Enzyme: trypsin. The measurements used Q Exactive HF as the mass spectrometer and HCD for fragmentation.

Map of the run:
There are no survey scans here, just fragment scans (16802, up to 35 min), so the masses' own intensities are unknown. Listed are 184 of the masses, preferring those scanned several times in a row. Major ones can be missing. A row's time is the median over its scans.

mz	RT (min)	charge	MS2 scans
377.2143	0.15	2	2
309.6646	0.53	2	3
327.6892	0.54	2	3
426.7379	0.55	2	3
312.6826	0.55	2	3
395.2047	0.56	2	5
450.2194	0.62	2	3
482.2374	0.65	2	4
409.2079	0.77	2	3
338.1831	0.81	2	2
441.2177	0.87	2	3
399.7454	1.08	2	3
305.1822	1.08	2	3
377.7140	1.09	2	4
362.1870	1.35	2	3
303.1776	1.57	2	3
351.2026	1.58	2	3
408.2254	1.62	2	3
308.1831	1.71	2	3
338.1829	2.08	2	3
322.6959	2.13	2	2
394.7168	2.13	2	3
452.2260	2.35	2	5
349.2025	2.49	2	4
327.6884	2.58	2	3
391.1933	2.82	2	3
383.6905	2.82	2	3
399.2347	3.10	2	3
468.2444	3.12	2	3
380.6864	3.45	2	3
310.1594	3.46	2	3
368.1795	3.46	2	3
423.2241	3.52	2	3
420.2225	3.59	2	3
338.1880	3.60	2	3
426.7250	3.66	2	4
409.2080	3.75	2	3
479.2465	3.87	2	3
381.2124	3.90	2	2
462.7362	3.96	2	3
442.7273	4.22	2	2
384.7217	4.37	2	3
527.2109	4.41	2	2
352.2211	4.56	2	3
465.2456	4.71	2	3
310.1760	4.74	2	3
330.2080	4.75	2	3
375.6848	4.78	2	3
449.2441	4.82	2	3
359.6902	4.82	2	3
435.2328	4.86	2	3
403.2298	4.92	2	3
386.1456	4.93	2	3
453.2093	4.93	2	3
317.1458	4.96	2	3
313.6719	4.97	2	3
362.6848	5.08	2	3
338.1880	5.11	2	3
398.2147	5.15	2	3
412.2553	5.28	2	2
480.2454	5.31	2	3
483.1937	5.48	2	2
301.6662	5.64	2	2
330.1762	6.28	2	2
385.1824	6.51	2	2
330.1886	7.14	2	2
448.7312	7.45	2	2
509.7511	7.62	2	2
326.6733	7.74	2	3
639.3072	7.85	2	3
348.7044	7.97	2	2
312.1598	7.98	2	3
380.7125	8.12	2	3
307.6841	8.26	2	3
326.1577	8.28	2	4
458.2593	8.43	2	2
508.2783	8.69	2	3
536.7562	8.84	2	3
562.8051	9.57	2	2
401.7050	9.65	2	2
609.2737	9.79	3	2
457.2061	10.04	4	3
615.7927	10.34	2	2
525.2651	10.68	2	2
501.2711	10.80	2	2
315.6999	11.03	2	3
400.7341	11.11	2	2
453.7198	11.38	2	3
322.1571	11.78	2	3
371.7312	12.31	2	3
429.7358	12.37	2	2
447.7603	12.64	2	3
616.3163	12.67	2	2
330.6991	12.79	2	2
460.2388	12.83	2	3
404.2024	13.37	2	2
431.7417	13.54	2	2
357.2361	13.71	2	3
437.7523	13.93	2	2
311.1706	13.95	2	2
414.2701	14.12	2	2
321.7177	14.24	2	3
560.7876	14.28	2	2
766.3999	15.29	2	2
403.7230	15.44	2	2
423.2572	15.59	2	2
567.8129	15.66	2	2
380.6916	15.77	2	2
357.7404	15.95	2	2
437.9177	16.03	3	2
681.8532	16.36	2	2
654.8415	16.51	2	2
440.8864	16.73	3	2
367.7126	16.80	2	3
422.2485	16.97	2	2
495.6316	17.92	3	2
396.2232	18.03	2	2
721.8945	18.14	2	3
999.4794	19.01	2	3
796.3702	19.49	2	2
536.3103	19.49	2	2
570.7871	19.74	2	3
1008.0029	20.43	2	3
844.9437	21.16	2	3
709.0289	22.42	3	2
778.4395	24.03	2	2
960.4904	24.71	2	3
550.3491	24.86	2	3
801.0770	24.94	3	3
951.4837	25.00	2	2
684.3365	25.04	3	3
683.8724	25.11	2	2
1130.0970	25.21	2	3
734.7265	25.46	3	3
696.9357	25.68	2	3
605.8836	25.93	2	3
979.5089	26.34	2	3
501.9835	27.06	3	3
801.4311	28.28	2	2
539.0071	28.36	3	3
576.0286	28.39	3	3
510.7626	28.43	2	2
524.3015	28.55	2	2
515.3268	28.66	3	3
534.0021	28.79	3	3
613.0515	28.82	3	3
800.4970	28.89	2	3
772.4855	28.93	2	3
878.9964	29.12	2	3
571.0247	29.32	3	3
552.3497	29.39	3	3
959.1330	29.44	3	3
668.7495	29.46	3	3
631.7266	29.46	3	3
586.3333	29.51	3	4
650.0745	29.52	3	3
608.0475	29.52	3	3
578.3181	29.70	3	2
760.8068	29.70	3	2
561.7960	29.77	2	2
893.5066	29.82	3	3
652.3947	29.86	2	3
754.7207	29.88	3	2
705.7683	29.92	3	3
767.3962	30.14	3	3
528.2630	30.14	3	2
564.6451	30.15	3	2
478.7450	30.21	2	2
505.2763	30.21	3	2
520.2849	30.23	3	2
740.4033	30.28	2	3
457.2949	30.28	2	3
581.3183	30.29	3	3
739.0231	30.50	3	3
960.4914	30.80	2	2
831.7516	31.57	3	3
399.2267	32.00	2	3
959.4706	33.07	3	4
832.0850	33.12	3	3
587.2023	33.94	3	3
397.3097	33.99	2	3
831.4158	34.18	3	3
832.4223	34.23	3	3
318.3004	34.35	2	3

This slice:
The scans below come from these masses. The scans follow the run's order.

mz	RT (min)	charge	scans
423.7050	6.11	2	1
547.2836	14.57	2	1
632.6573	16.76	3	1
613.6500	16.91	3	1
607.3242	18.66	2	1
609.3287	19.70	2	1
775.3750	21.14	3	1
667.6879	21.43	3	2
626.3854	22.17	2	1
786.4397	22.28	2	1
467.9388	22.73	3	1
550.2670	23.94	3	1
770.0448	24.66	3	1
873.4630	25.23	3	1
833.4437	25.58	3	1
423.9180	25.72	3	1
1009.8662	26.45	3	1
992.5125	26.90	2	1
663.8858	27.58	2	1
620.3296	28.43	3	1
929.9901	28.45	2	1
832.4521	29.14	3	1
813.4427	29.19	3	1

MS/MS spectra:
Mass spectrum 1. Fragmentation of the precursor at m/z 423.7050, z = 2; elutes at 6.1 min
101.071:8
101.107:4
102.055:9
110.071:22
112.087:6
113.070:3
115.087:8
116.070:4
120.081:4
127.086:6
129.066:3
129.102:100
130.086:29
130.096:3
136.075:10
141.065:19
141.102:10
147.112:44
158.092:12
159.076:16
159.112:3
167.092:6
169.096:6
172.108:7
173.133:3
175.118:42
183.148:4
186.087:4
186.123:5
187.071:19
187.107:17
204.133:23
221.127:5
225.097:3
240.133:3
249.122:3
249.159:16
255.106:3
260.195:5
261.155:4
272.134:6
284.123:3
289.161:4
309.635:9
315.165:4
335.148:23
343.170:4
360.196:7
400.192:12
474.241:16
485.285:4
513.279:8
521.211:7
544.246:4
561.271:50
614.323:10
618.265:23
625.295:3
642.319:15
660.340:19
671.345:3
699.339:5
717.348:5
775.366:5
Peak annotations:
175.118: y1
289.161: y2
360.196: y3
474.241: y4
561.271: y5
660.340: y6
775.366: y7
187.071: b2
158.092: y1-NH3
272.134: y2-NH3
343.170: y3-NH3
544.246: y5-NH3
159.076: a2
112.087: imm R-NH3
Top hit: ADVSNANR (high)

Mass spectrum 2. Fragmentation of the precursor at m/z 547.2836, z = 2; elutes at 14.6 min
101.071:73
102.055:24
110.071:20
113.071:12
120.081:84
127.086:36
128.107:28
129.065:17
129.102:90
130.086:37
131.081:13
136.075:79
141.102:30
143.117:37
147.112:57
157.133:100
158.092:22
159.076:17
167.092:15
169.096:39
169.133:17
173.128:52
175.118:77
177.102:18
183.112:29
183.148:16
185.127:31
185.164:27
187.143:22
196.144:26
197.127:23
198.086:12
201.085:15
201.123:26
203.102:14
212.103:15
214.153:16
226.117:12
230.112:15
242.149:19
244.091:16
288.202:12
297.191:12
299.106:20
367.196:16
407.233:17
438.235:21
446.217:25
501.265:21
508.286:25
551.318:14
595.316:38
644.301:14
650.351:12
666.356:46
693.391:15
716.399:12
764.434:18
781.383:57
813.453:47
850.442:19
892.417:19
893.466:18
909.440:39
Peak annotations:
175.118: y1
288.202: y2
508.286: y4
595.316: y5
666.356: y6
781.383: y7
909.440: y8
185.127: b2
158.092: y1-NH3
892.417: y8-NH3
446.217: y8-H2O 2+
157.133: a2
101.071: imm Q
136.075: imm Y
Top hit: ALQDASGYIR (high)

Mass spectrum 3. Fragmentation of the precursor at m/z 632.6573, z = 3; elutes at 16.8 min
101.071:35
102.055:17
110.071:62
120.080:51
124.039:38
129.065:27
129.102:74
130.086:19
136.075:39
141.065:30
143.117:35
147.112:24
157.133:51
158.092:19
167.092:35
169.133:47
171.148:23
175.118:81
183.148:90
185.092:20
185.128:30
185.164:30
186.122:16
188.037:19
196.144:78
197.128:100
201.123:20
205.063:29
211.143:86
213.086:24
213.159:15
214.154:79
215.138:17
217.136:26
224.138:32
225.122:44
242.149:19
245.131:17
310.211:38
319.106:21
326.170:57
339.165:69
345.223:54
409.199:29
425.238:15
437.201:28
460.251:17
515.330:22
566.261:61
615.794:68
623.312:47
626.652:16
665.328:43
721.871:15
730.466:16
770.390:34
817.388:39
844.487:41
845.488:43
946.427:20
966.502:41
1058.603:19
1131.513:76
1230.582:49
Peak annotations:
175.118: y1
345.223: y3
460.251: y4
623.312: y5
817.388: y6
409.199: y6 2+
946.427: y7
1131.513: y9
566.261: y9 2+
1230.582: y10
615.794: y10 2+
665.328: y11 2+
721.871: y12 2+
770.390: y13 2+
242.149: b2
158.092: y1-NH3
224.138: b2-H2O
225.122: b2-NH3
339.165: b3-H2O
437.201: b4-NH3
101.071: a1
214.154: a2
626.652: parent-H2O 3+
183.148: internal PL-CO
185.092: internal DP-CO
185.164: internal LV-CO
211.143: internal PL
213.086: internal DP
213.159: internal LV
310.211: internal PLV
326.170: internal LDP
425.238: internal DPLV
102.055: imm E
110.071: imm H
136.075: imm Y
Top hit: QLDPLVVGQEH(cam)YDVAR (fairly high)

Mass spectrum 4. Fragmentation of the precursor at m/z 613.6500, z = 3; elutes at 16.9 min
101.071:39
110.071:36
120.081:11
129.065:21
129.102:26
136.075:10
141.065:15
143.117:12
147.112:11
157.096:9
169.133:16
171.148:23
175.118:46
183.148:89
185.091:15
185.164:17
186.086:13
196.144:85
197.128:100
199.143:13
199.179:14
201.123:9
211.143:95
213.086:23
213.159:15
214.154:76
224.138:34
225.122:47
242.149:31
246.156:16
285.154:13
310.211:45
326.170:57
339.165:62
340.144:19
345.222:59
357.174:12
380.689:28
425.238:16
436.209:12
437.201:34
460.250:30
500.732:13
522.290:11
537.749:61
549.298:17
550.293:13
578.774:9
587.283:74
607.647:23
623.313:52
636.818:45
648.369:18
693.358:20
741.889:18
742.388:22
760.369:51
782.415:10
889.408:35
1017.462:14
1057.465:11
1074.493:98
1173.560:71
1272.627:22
Relative to scan 3, the neutral mass is about 57.02 Da lighter. Shared peaks include scan 3's b2, y1, y3, y4 and y5. Moved by the same mass, divided by the ion's charge: that scan's y6 to 760.369, y6 2+ to 380.689, y7 to 889.408, y9 to 1074.493, y9 2+ to 537.749.
Peak annotations:
175.118: y1
246.156: y2
345.222: y3
460.250: y4
623.313: y5
760.369: y6
380.689: y6 2+
889.408: y7
1017.462: y8
1074.493: y9
537.749: y9 2+
1173.560: y10
587.283: y10 2+
1272.627: y11
636.818: y11 2+
693.358: y12 2+
741.889: y13 2+
242.149: b2
357.174: b3
436.209: y7-H2O 2+
1057.465: y9-NH3
578.774: y10-NH3 2+
224.138: b2-H2O
225.122: b2-NH3
339.165: b3-H2O
437.201: b4-NH3
549.298: b5-H2O
648.369: b6-H2O
101.071: a1
214.154: a2
607.647: parent-H2O 3+
129.102: internal VG-CO
157.096: internal VG
171.148: internal VV-CO
183.148: internal PL-CO
185.091: internal DP-CO
185.164: internal LV-CO
186.086: internal GQ
199.143: internal VV
211.143: internal PL
213.086: internal DP
213.159: internal LV
285.154: internal VGQ
310.211: internal PLV
326.170: internal LDP
425.238: internal DPLV
110.071: imm H
136.075: imm Y
742.388: y13 2+ isotope
Top hit: QLDPLVVGQEHYDVAR (high)

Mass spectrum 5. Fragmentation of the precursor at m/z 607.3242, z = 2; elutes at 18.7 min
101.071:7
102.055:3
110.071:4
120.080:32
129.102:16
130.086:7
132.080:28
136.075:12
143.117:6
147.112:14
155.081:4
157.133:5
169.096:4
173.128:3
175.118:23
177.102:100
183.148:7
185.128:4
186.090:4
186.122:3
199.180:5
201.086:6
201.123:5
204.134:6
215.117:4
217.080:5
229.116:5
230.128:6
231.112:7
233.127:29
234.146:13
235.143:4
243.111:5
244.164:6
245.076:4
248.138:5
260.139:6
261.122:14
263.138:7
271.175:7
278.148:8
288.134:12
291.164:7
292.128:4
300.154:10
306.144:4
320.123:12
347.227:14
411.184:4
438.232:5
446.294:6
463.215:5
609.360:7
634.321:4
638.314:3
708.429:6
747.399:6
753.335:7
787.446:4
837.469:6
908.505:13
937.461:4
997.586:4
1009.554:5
Peak annotations:
147.112: y1
234.146: y2
347.227: y3
446.294: y4
609.360: y5
708.429: y6
837.469: y7
908.505: y8
1009.554: y9
306.144: b2
129.102: y1-H2O
130.086: y1-NH3
288.134: b2-H2O
177.102: a1
278.148: a2
173.128: internal LS-CO
201.086: internal AE
201.123: internal LS
229.116: internal EV
235.143: internal VY-CO
263.138: internal VY
300.154: internal AEV
463.215: internal AEVY
102.055: imm E
120.080: imm F
136.075: imm Y
Top hit: (cam)-FTAEVYVLSK (fairly high)

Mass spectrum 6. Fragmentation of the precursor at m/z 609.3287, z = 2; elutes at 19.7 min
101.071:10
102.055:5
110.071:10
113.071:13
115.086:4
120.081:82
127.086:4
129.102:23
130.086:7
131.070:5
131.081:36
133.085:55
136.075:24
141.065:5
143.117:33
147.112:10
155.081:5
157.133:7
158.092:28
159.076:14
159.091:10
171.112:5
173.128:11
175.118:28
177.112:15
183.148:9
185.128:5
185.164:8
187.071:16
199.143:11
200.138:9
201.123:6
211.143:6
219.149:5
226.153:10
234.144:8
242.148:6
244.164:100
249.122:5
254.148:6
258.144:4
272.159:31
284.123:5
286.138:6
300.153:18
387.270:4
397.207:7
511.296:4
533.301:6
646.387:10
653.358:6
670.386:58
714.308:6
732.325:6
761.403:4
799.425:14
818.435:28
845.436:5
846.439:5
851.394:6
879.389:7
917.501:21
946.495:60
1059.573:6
Peak annotations:
175.118: y1
387.270: y3
670.386: y6
799.425: y7
946.495: y8
1059.573: y9
159.076: b1
272.159: b2
158.092: y1-NH3
653.358: y6-NH3
254.148: b2-H2O
131.081: a1
244.164: a2
127.086: internal PG-CO
155.081: internal PG
187.071: internal GE
284.123: internal EPG
300.153: internal GEL
397.207: internal PGEL
102.055: imm E
120.081: imm F
Top hit: (cam)-TLFEPGELVR (fairly high)

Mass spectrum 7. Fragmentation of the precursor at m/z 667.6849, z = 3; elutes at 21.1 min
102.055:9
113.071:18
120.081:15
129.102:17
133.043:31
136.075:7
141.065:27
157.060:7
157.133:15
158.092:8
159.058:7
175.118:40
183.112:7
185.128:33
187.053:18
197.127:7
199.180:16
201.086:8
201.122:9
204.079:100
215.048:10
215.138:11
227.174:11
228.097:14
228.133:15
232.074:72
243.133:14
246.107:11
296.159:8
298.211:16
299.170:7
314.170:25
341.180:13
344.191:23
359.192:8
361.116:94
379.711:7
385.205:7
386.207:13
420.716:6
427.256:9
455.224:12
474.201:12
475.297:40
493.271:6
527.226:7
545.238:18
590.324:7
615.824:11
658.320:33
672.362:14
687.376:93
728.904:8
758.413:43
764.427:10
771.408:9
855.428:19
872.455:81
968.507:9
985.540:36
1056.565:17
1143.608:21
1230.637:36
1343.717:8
Peak annotations:
175.118: y1
475.297: y4
590.324: y5
687.376: y6
344.191: y6 2+
758.413: y7
379.711: y7 2+
872.455: y8
985.540: y9
493.271: y9 2+
1056.565: y10
1143.608: y11
1230.637: y12
615.824: y12 2+
1343.717: y13
672.362: y13 2+
728.904: y14 2+
764.427: y15 2+
232.074: b2
361.116: b3
474.201: b4
545.238: b5
658.320: b6
771.408: b7
158.092: y1-NH3
855.428: y8-NH3
968.507: y9-NH3
527.226: b5-H2O
133.043: a1
204.079: a2
157.133: internal LA-CO
183.112: internal LS-H2O
185.128: internal LA
199.180: internal LL-CO
201.086: internal AE
201.122: internal LS
215.138: internal EL-CO
227.174: internal LL
228.097: internal SSA-H2O
228.133: internal LN
243.133: internal EL
246.107: internal SSA
296.159: internal AEL-H2O
298.211: internal LAL
299.170: internal ALN
314.170: internal AEL
359.192: internal LSSA
385.205: internal AELA
427.256: internal ELAL
102.055: imm E
Top hit: C(cam)AELALLSSALNAPDATKR (high)

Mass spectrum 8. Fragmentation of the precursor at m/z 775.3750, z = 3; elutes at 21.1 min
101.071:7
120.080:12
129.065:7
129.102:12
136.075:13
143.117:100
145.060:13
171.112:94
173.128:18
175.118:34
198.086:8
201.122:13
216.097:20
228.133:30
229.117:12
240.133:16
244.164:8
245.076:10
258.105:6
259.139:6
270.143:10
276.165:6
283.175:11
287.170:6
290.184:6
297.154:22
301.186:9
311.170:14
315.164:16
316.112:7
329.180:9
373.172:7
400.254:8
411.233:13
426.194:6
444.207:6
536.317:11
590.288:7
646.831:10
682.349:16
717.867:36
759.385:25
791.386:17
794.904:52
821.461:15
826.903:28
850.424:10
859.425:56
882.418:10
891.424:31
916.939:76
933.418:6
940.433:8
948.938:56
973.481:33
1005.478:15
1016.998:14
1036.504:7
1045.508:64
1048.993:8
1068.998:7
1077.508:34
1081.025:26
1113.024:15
Peak annotations:
175.118: y1
276.165: y2
536.317: y4
821.461: y6
411.233: y6 2+
590.288: y9 2+
646.831: y10 2+
682.349: y11 2+
717.867: y12 2+
791.386: y13 2+
826.903: y14 2+
891.424: y15 2+
948.938: y16 2+
1005.478: y17 2+
1048.993: y18 2+
1077.508: y19 2+
1113.024: y20 2+
171.112: b2
228.133: b3
315.164: b4
259.139: y2-NH3
759.385: y13-CH4SO 2+
794.904: y14-CH4SO 2+
859.425: y15-CH4SO 2+
882.418: y15-H2O 2+
916.939: y16-CH4SO 2+
940.433: y16-NH3 2+
973.481: y17-CH4SO 2+
1016.998: y18-CH4SO 2+
1045.508: y19-CH4SO 2+
1068.998: y19-NH3 2+
1081.025: y20-CH4SO 2+
297.154: b4-H2O
143.117: a2
287.170: a4
101.071: internal AG-CO
129.065: internal AG
145.060: internal GS
173.128: internal SL-CO
198.086: internal AGS-H2O
201.122: internal SL
216.097: internal AGS
229.117: internal LD
245.076: internal DE
316.112: internal DEA
329.180: internal AGSL
373.172: internal GSLD
120.080: imm F
Top hit: VAGSLDEAM(ox)AALNEDREFLTR (high)

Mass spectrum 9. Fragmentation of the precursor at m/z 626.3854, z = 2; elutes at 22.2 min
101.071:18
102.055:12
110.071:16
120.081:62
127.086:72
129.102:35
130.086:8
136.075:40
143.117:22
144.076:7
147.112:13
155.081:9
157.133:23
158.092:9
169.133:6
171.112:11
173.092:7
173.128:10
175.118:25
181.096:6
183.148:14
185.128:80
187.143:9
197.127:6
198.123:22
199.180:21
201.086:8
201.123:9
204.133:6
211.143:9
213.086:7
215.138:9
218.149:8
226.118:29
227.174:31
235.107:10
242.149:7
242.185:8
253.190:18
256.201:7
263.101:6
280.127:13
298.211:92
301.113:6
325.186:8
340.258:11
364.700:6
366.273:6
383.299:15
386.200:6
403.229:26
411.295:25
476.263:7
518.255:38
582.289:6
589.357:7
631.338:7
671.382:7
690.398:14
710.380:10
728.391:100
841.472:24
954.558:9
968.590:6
Peak annotations:
147.112: y1
218.149: y2
403.229: y4
518.255: y5
631.338: y6
728.391: y7
364.700: y7 2+
841.472: y8
954.558: y9
185.128: b2
298.211: b3
411.295: b4
129.102: y1-H2O
130.086: y1-NH3
201.123: y2-NH3
386.200: y4-NH3
157.133: a2
383.299: a4
183.148: internal LP-CO
199.180: internal LL-CO
211.143: internal LP
227.174: internal LL
301.113: internal N(deam)GQ
340.258: internal LLL
582.289: internal PLN(deam)GQA
101.071: imm Q
Top hit: IALLLPLN(deam)GQAK (high)

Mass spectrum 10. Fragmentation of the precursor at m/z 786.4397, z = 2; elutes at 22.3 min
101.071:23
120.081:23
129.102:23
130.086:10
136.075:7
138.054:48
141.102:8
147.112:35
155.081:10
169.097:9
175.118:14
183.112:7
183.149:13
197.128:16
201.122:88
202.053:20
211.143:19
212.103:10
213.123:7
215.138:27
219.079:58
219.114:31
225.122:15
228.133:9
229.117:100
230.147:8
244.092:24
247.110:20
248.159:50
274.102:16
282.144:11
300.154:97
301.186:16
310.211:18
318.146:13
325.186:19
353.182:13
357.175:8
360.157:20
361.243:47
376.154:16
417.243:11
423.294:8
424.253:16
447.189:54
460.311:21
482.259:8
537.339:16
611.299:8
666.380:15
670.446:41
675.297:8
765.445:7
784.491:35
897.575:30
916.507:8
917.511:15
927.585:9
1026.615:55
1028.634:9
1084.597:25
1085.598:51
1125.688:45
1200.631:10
Peak annotations:
147.112: y1
248.159: y2
361.243: y3
460.311: y4
670.446: y6
784.491: y7
897.575: y8
1026.615: y9
1125.688: y10
229.117: b2
300.154: b3
447.189: b4
675.297: b6
129.102: y1-H2O
130.086: y1-NH3
230.147: y2-H2O
282.144: b3-H2O
482.259: b5-CH4SO
611.299: b6-CH4SO
201.122: a2
183.149: internal PL-CO
197.128: internal IT-H2O
211.143: internal PL
212.103: internal NP
215.138: internal IT
219.079: internal AM(ox)
219.114: internal M(ox)V-CO
228.133: internal IN
247.110: internal M(ox)V
310.211: internal PLV
318.146: internal AM(ox)V
325.186: internal INP
357.175: internal EIN
376.154: internal M(ox)VE
423.294: internal PLVI
424.253: internal NPLV
Top hit: DLAM(ox)VEINPLVITK (high)

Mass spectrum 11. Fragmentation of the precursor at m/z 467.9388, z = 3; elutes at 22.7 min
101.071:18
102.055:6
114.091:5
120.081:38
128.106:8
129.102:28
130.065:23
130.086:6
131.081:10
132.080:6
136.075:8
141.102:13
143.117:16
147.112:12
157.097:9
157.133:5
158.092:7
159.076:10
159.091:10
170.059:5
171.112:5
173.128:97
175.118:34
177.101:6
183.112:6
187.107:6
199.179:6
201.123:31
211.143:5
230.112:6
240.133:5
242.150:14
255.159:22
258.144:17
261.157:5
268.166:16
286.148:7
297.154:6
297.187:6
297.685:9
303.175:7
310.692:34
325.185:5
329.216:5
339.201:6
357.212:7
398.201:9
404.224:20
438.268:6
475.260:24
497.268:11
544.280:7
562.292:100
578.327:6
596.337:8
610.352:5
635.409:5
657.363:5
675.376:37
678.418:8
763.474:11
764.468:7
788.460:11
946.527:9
Peak annotations:
175.118: y1
303.175: y2
404.224: y3
475.260: y4
562.292: y5
675.376: y6
788.460: y7
946.527: y9
201.123: b2
258.144: b3
357.212: b4
158.092: y1-NH3
286.148: y2-NH3
544.280: y5-H2O
657.363: y6-H2O
183.112: b2-H2O
240.133: b3-H2O
339.201: b4-H2O
438.268: b5-H2O
596.337: b7-H2O
173.128: a2
329.216: a4
129.102: internal VG-CO
131.081: internal SA-CO
157.097: internal VG
159.076: internal SA
187.107: internal VS
230.112: internal TQ
101.071: imm Q
Top hit: TVGVVSALLSATQR (high)

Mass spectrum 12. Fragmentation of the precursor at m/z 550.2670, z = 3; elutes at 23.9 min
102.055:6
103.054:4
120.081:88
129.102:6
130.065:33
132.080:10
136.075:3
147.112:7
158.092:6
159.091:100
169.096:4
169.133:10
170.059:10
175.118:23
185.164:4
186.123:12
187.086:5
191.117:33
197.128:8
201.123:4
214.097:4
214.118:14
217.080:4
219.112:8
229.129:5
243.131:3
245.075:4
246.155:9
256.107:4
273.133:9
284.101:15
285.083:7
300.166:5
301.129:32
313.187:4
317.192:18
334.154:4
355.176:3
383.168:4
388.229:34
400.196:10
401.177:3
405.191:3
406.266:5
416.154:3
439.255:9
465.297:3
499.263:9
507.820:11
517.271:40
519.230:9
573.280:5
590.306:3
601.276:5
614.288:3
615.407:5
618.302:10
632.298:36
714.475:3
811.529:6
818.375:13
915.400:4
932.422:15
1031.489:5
Peak annotations:
175.118: y1
246.155: y2
317.192: y3
388.229: y4
517.271: y5
632.298: y6
818.375: y7
932.422: y8
1031.489: y9
219.112: b2
405.191: b3
519.230: b4
618.302: b5
158.092: y1-NH3
229.129: y2-NH3
300.166: y3-NH3
499.263: y5-H2O
614.288: y6-H2O
401.177: y7-NH3 2+
915.400: y8-NH3
601.276: b5-NH3
191.117: a2
590.306: a5
186.123: internal NV-CO
214.118: internal NV
217.080: internal DE-CO
245.075: internal DE
273.133: internal WN-CO
301.129: internal WN
313.187: internal NVV
334.154: internal FW
400.196: internal WNV
416.154: internal NWD
102.055: imm E
120.081: imm F
159.091: imm W
Top hit: AFWNVVNWDEAAAR (high)

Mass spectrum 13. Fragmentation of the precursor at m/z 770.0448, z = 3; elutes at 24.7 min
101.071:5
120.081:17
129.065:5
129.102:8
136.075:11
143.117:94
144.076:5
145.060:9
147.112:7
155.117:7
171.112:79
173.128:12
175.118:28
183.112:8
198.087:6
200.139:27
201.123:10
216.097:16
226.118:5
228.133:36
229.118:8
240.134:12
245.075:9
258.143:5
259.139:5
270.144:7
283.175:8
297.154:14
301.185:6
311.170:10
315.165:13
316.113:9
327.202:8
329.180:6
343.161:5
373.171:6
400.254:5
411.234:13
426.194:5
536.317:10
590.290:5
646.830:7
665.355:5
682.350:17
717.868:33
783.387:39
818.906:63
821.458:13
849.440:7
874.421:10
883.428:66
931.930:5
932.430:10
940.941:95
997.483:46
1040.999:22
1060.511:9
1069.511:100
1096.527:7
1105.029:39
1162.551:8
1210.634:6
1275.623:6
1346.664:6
Relative to scan 8, the neutral mass is about 15.99 Da lighter. Recurring here: that scan's y1, y4, y6, y6 2+, y9 2+, y10 2+, y11 2+ and y12 2+. Shifted by that mass, divided by the ion's charge: scan 8's y13 2+ to 783.387, y14 2+ to 818.906, y15 2+ to 883.428, y16 2+ to 940.941, y17 2+ to 997.483.
Peak annotations:
175.118: y1
536.317: y4
665.355: y5
821.458: y6
411.234: y6 2+
590.290: y9 2+
646.830: y10 2+
682.350: y11 2+
717.868: y12 2+
783.387: y13 2+
818.906: y14 2+
883.428: y15 2+
940.941: y16 2+
997.483: y17 2+
1040.999: y18 2+
1069.511: y19 2+
1105.029: y20 2+
171.112: b2
228.133: b3
315.165: b4
259.139: y2-NH3
1162.551: y9-NH3
1275.623: y10-NH3
1346.664: y11-NH3
874.421: y15-H2O 2+
931.930: y16-H2O 2+
932.430: y16-NH3 2+
1060.511: y19-H2O 2+
297.154: b4-H2O
143.117: a2
200.139: a3
101.071: internal AG-CO
129.065: internal AG
145.060: internal GS
173.128: internal SL-CO
183.112: internal SL-H2O
198.087: internal AGS-H2O
201.123: internal SL
216.097: internal AGS
229.118: internal LD
240.134: internal GSL-H2O
245.075: internal DE
258.143: internal GSL
316.113: internal DEA
329.180: internal AGSL
373.171: internal GSLD
120.081: imm F
Top hit: VAGSLDEAMAALNEDREFLTR (high)

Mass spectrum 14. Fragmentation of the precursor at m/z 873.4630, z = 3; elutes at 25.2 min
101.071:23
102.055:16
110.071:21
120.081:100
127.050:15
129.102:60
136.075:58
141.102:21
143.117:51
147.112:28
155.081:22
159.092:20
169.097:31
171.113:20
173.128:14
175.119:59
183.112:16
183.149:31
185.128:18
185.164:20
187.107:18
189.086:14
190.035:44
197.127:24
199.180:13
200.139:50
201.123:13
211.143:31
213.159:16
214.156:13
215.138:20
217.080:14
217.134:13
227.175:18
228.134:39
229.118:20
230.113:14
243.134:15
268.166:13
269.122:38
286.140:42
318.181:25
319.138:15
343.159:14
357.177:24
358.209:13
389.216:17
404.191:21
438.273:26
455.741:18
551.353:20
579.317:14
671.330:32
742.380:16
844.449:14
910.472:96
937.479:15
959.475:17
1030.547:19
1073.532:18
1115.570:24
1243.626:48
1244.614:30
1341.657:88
Peak annotations:
175.119: y1
579.317: y5
742.380: y6
910.472: y8
455.741: y8 2+
1073.532: y9
1244.614: y11
1341.657: y12
671.330: y12 2+
286.140: b3
268.166: internal IPG
269.122: internal PGN
551.353: internal PLLNI
101.071: imm Q
102.055: imm E
136.075: imm Y
Top hit: GDLLAEQPLLNIPGNYPAYYAAVR (fairly high)

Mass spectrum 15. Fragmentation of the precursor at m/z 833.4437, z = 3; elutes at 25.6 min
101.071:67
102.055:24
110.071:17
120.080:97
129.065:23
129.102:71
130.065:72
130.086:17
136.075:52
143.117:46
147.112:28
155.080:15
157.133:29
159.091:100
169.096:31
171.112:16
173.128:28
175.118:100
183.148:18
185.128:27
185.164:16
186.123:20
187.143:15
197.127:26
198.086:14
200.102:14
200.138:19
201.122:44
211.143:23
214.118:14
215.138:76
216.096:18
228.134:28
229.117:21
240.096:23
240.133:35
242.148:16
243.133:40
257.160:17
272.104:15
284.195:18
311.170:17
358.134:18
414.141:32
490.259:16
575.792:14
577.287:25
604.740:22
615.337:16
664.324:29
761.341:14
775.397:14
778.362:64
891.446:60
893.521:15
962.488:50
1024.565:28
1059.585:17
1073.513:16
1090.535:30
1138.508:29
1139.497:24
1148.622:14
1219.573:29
Peak annotations:
175.118: y1
490.259: y4
577.287: y5
664.324: y6
778.362: y7
891.446: y8
962.488: y9
1090.535: y10
1219.573: y11
243.133: b2
761.341: y7-NH3
1073.513: y10-NH3
1148.622: b11-H2O
102.055: a1
215.138: a2
242.148: internal IAG
257.160: internal AGK
101.071: imm Q
159.091: imm W
Top hit: EIAGKPLIAWSIEQALNSSSIDR (fairly high)

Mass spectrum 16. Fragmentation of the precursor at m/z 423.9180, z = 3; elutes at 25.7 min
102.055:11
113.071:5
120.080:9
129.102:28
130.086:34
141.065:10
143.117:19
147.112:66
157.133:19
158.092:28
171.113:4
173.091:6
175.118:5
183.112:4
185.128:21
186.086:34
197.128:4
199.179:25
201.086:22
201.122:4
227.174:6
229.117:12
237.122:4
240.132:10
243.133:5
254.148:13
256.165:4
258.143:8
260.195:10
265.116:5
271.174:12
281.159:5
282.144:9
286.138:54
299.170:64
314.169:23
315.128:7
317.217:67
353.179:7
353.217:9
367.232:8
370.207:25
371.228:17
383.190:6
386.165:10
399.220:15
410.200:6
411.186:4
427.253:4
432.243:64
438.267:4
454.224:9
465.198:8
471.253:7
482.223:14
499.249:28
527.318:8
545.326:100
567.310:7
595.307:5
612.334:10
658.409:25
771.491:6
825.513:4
Peak annotations:
147.112: y1
260.195: y2
317.217: y3
432.243: y4
545.326: y5
658.409: y6
771.491: y7
186.086: b2
299.170: b3
370.207: b4
499.249: b5
612.334: b6
129.102: y1-H2O
130.086: y1-NH3
527.318: y5-H2O
281.159: b3-H2O
282.144: b3-NH3
353.179: b4-NH3
482.223: b5-NH3
595.307: b6-NH3
158.092: a2
271.174: a3
471.253: a5
143.117: internal GI-CO
157.133: internal AL-CO
171.113: internal GI
173.091: internal AE-CO
185.128: internal AL
199.179: internal LI-CO
201.086: internal AE
201.122: internal ID-CO
227.174: internal LI
229.117: internal ID
243.133: internal EL
256.165: internal ALA
286.138: internal IDG
314.169: internal LAE
399.220: internal IIDG
427.253: internal LAEL
102.055: imm E
Top hit: NALAELIIDGIK (high)

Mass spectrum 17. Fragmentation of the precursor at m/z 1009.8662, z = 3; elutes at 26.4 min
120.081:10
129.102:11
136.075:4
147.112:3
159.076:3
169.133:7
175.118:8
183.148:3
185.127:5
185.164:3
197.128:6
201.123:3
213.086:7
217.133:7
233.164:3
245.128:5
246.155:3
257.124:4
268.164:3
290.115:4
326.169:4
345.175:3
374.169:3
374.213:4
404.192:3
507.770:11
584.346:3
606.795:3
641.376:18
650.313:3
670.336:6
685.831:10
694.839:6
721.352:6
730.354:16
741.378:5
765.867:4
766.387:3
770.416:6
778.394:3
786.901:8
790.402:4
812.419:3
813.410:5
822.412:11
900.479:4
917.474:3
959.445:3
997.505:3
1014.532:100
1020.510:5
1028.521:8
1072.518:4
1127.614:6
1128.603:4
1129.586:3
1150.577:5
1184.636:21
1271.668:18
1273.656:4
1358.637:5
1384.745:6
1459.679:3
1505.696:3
Peak annotations:
175.118: y1
246.155: y2
374.213: y4
584.346: y6
641.376: y7
770.416: y8
917.474: y9
1014.532: y10
507.770: y10 2+
1127.614: y11
1184.636: y12
1271.668: y13
1384.745: y14
345.175: b3
670.336: b6
741.378: b7
812.419: b8
959.445: b9
694.839: b14 2+
730.354: b15 2+
786.901: b16 2+
822.412: b17 2+
1129.586: b23 2+
997.505: y10-NH3
606.795: b12-H2O 2+
650.313: b13-H2O 2+
685.831: b14-H2O 2+
721.352: b15-H2O 2+
813.410: b17-H2O 2+
159.076: internal GT
185.127: internal IA
201.123: internal IS
213.086: internal DP
217.133: internal PF-CO
245.128: internal PF
268.164: internal GIP
290.115: internal AAM(ox)
326.169: internal PDI
374.169: internal PFE
120.081: imm F
Top hit: KTDPDIAAM(ox)IGTSAALAISGIPFEGPIGAAR (high)

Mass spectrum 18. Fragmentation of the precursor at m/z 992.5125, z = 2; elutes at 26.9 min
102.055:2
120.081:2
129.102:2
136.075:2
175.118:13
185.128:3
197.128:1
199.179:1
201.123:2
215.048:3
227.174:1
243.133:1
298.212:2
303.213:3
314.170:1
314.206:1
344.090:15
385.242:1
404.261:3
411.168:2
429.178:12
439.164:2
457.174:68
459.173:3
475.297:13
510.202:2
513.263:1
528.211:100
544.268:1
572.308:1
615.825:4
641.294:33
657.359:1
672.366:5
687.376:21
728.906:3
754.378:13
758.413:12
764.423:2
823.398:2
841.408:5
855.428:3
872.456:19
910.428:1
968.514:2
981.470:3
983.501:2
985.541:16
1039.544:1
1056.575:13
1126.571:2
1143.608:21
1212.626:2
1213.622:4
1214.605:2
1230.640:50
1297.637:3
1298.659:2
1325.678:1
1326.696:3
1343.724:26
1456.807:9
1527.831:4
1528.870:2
Compared with scan 7, this peptide measures about 17.02 Da lighter. The peaks in common include that scan's y10, y11, y12, y12 2+, y13, y13 2+, y14 2+ and y15 2+. Moved by the same mass: scan 7's b2 to 215.048, b3 to 344.090, b4 to 457.174, b5 to 528.211, b6 to 641.294.
Peak annotations:
175.118: y1
303.213: y2
404.261: y3
475.297: y4
687.376: y6
758.413: y7
872.456: y8
985.541: y9
1056.575: y10
1143.608: y11
572.308: y11 2+
1230.640: y12
615.825: y12 2+
1343.724: y13
672.366: y13 2+
1456.807: y14
728.906: y14 2+
1527.831: y15
764.423: y15 2+
215.048: b2
344.090: b3
457.174: b4
528.211: b5
641.294: b6
754.378: b7
841.408: b8
1297.637: b13
855.428: y8-NH3
968.514: y9-NH3
1039.544: y10-NH3
1126.571: y11-NH3
1212.626: y12-H2O
1213.622: y12-NH3
1326.696: y13-NH3
439.164: b4-H2O
510.202: b5-H2O
823.398: b8-H2O
910.428: b9-H2O
981.470: b10-H2O
429.178: a4
983.501: parent-H2O 2+
185.128: internal LA
199.179: internal LL-CO
201.123: internal LS
227.174: internal LL
243.133: internal EL
298.212: internal LAL
314.170: internal AEL
314.206: internal LLS
385.242: internal ALLS
513.263: internal PDATK
102.055: imm E
Top hit: C(pyrocam)AELALLSSALNAPDATKR (medium)

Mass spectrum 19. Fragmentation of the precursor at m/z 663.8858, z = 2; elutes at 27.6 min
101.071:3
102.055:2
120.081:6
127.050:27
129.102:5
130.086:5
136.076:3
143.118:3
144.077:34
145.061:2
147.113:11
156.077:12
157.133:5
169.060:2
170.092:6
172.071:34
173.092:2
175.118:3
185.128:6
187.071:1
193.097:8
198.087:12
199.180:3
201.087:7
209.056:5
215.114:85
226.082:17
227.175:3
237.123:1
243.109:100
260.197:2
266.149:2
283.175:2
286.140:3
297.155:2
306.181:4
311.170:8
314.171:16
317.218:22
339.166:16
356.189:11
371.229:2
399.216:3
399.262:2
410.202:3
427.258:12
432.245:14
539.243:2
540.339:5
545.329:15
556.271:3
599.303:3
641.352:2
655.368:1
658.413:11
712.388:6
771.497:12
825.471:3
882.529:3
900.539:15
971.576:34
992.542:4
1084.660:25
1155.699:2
Against scan 16, the neutral mass is about 57.02 Da heavier. Shared peaks include scan 16's y1, y2, y3, y4, y5, y6 and y7. Shifted by that mass: that scan's b2 to 243.109, b3 to 356.189, b5 to 556.271.
Peak annotations:
147.113: y1
260.197: y2
317.218: y3
432.245: y4
545.329: y5
658.413: y6
771.497: y7
900.539: y8
971.576: y9
1084.660: y10
1155.699: y11
172.071: b1
243.109: b2
356.189: b3
556.271: b5
129.102: y1-H2O
130.086: y1-NH3
882.529: y8-H2O
226.082: b2-NH3
339.166: b3-NH3
410.202: b4-NH3
539.243: b5-NH3
992.542: b9-H2O
144.077: a1
215.114: a2
655.368: parent-NH3 2+
157.133: internal AL-CO
173.092: internal AE-CO
185.128: internal AL
199.180: internal LI-CO
201.087: internal AE
227.175: internal LI
286.140: internal IDG
314.171: internal LAE
102.055: imm E
Top hit: (cam)-NALAELIIDGIK (low)

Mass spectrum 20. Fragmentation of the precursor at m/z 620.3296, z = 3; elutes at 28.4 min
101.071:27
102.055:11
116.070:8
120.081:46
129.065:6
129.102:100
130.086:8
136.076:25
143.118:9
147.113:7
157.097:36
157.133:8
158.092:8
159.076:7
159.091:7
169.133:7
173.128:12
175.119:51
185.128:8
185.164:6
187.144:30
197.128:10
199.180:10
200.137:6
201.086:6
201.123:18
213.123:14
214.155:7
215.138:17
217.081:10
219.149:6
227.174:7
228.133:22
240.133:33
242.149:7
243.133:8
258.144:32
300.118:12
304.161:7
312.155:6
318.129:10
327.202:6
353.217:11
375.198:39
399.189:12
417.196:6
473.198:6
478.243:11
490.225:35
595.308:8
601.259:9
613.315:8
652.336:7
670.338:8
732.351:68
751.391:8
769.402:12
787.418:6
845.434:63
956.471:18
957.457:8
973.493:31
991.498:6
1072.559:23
Peak annotations:
175.119: y1
304.161: y2
375.198: y3
490.225: y4
732.351: y6
845.434: y7
973.493: y8
1072.559: y9
157.097: b2
258.144: b3
787.418: b8
158.092: y1-NH3
473.198: y4-NH3
601.259: y5-H2O
956.471: y8-NH3
478.243: y8-H2O 2+
240.133: b3-H2O
353.217: b4-H2O
670.338: b7-H2O
769.402: b8-H2O
129.102: a2
173.128: internal VT-CO
187.144: internal TL-CO
197.128: internal TL-H2O
199.180: internal LI-CO
200.137: internal VQ-CO
201.086: internal AE
201.123: internal VT
214.155: internal QL-CO
215.138: internal TL
217.081: internal SE
227.174: internal LI
228.133: internal VQ
242.149: internal QL
243.133: internal IE
300.118: internal SET-H2O
318.129: internal SET
327.202: internal VVQ
417.196: internal SETV
101.071: imm Q
102.055: imm E
Top hit: GVTLSETVVQLIEDAER (high)

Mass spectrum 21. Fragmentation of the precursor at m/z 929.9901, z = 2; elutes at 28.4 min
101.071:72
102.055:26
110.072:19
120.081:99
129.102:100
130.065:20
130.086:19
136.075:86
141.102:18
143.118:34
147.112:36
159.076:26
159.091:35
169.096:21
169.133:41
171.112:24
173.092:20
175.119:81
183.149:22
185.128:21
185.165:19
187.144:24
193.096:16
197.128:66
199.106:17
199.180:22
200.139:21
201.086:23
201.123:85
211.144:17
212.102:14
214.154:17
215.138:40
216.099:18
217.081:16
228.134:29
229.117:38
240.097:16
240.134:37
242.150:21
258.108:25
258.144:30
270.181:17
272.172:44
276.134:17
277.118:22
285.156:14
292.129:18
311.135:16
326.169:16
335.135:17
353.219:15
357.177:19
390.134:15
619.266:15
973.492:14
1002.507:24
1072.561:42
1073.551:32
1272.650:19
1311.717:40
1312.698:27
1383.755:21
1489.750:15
The same neutral mass as scan 20, in a different charge state and at about the same time. The peaks in common include that scan's b3, y1, y8 and y9.
Peak annotations:
175.119: y1
619.266: y5
973.492: y8
1072.561: y9
258.144: b3
240.134: b3-H2O
353.219: b4-H2O
129.102: a2
101.071: imm Q
102.055: imm E
Top hit: GVTLSETVVQLIEDAER (fairly high)

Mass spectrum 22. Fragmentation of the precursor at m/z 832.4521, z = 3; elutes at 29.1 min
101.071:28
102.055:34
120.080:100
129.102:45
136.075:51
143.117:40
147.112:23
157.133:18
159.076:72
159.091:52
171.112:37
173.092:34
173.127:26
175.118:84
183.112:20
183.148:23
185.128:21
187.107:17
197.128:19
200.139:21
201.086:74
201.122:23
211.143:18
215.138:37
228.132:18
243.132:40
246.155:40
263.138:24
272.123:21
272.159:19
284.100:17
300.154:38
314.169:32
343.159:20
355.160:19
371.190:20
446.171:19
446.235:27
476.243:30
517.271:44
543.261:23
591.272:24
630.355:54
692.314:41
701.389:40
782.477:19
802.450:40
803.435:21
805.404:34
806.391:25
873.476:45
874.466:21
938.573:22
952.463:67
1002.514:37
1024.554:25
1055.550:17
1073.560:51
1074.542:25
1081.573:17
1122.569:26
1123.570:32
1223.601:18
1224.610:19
Peak annotations:
175.118: y1
246.155: y2
446.235: y4
517.271: y5
630.355: y6
701.389: y7
873.476: y9
1002.514: y10
1073.560: y11
171.112: b1
300.154: b2
371.190: b3
1055.550: y11-H2O
143.117: a1
272.159: a2
272.123: internal AEA
314.169: internal EAL
343.159: internal AAEA
101.071: imm Q
102.055: imm E
Top hit: (cam)-IEALELQNLLEVAEATAIAAEAR (low)

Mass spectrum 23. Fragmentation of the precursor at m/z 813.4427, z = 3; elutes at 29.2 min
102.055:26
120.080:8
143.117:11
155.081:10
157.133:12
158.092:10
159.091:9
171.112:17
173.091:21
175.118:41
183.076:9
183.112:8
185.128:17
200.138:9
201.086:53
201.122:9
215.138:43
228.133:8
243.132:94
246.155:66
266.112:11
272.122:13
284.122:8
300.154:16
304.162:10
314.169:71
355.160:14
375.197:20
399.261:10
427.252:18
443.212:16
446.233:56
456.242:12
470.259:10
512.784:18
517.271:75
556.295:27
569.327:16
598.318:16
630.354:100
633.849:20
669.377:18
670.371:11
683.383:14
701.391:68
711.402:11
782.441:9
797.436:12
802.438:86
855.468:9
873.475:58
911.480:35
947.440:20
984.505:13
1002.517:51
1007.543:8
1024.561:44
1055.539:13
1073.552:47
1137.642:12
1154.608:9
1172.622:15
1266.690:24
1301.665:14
Peak annotations:
175.118: y1
246.155: y2
375.197: y3
446.233: y4
517.271: y5
630.354: y6
701.391: y7
802.438: y8
873.475: y9
1002.517: y10
1073.552: y11
1172.622: y12
1301.665: y13
243.132: b2
314.169: b3
427.252: b4
556.295: b5
669.377: b6
797.436: b7
911.480: b8
1024.561: b9
1137.642: b10
1266.690: b11
158.092: y1-NH3
683.383: y7-H2O
855.468: y9-H2O
984.505: y10-H2O
1055.539: y11-H2O
1154.608: y12-H2O
1007.543: b9-NH3
215.138: a2
399.261: a4
143.117: internal VA-CO
155.081: internal AT-H2O
157.133: internal AL-CO
171.112: internal VA
173.091: internal AT
183.076: internal EA-H2O
185.128: internal AL
200.138: internal NL-CO
201.086: internal EA
228.133: internal NL
272.122: internal AEA
300.154: internal EVA
443.212: internal EALE
470.259: internal NLLE
102.055: imm E
Top hit: IEALELQNLLEVAEATAIAAEAR (high)

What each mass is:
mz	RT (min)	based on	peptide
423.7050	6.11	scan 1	ADVSNANR
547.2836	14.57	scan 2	ALQDASGYIR
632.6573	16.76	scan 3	QLDPLVVGQEH(cam)YDVAR
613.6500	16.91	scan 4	QLDPLVVGQEHYDVAR
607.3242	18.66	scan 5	(cam)-FTAEVYVLSK
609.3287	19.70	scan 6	(cam)-TLFEPGELVR
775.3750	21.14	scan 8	VAGSLDEAM(ox)AALNEDREFLTR
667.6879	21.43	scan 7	C(cam)AELALLSSALNAPDATKR
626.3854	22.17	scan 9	IALLLPLN(deam)GQAK
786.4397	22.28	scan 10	DLAM(ox)VEINPLVITK
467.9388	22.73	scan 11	TVGVVSALLSATQR
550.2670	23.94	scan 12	AFWNVVNWDEAAAR
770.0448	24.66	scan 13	VAGSLDEAMAALNEDREFLTR
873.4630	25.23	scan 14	GDLLAEQPLLNIPGNYPAYYAAVR
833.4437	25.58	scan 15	EIAGKPLIAWSIEQALNSSSIDR
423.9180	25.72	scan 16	NALAELIIDGIK
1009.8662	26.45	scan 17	KTDPDIAAM(ox)IGTSAALAISGIPFEGPIGAAR
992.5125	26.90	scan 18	C(pyrocam)AELALLSSALNAPDATKR (uncertain)
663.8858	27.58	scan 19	(cam)-NALAELIIDGIK (uncertain)
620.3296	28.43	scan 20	GVTLSETVVQLIEDAER
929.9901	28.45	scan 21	GVTLSETVVQLIEDAER
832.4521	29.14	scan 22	(cam)-IEALELQNLLEVAEATAIAAEAR (uncertain)
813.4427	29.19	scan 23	IEALELQNLLEVAEATAIAAEAR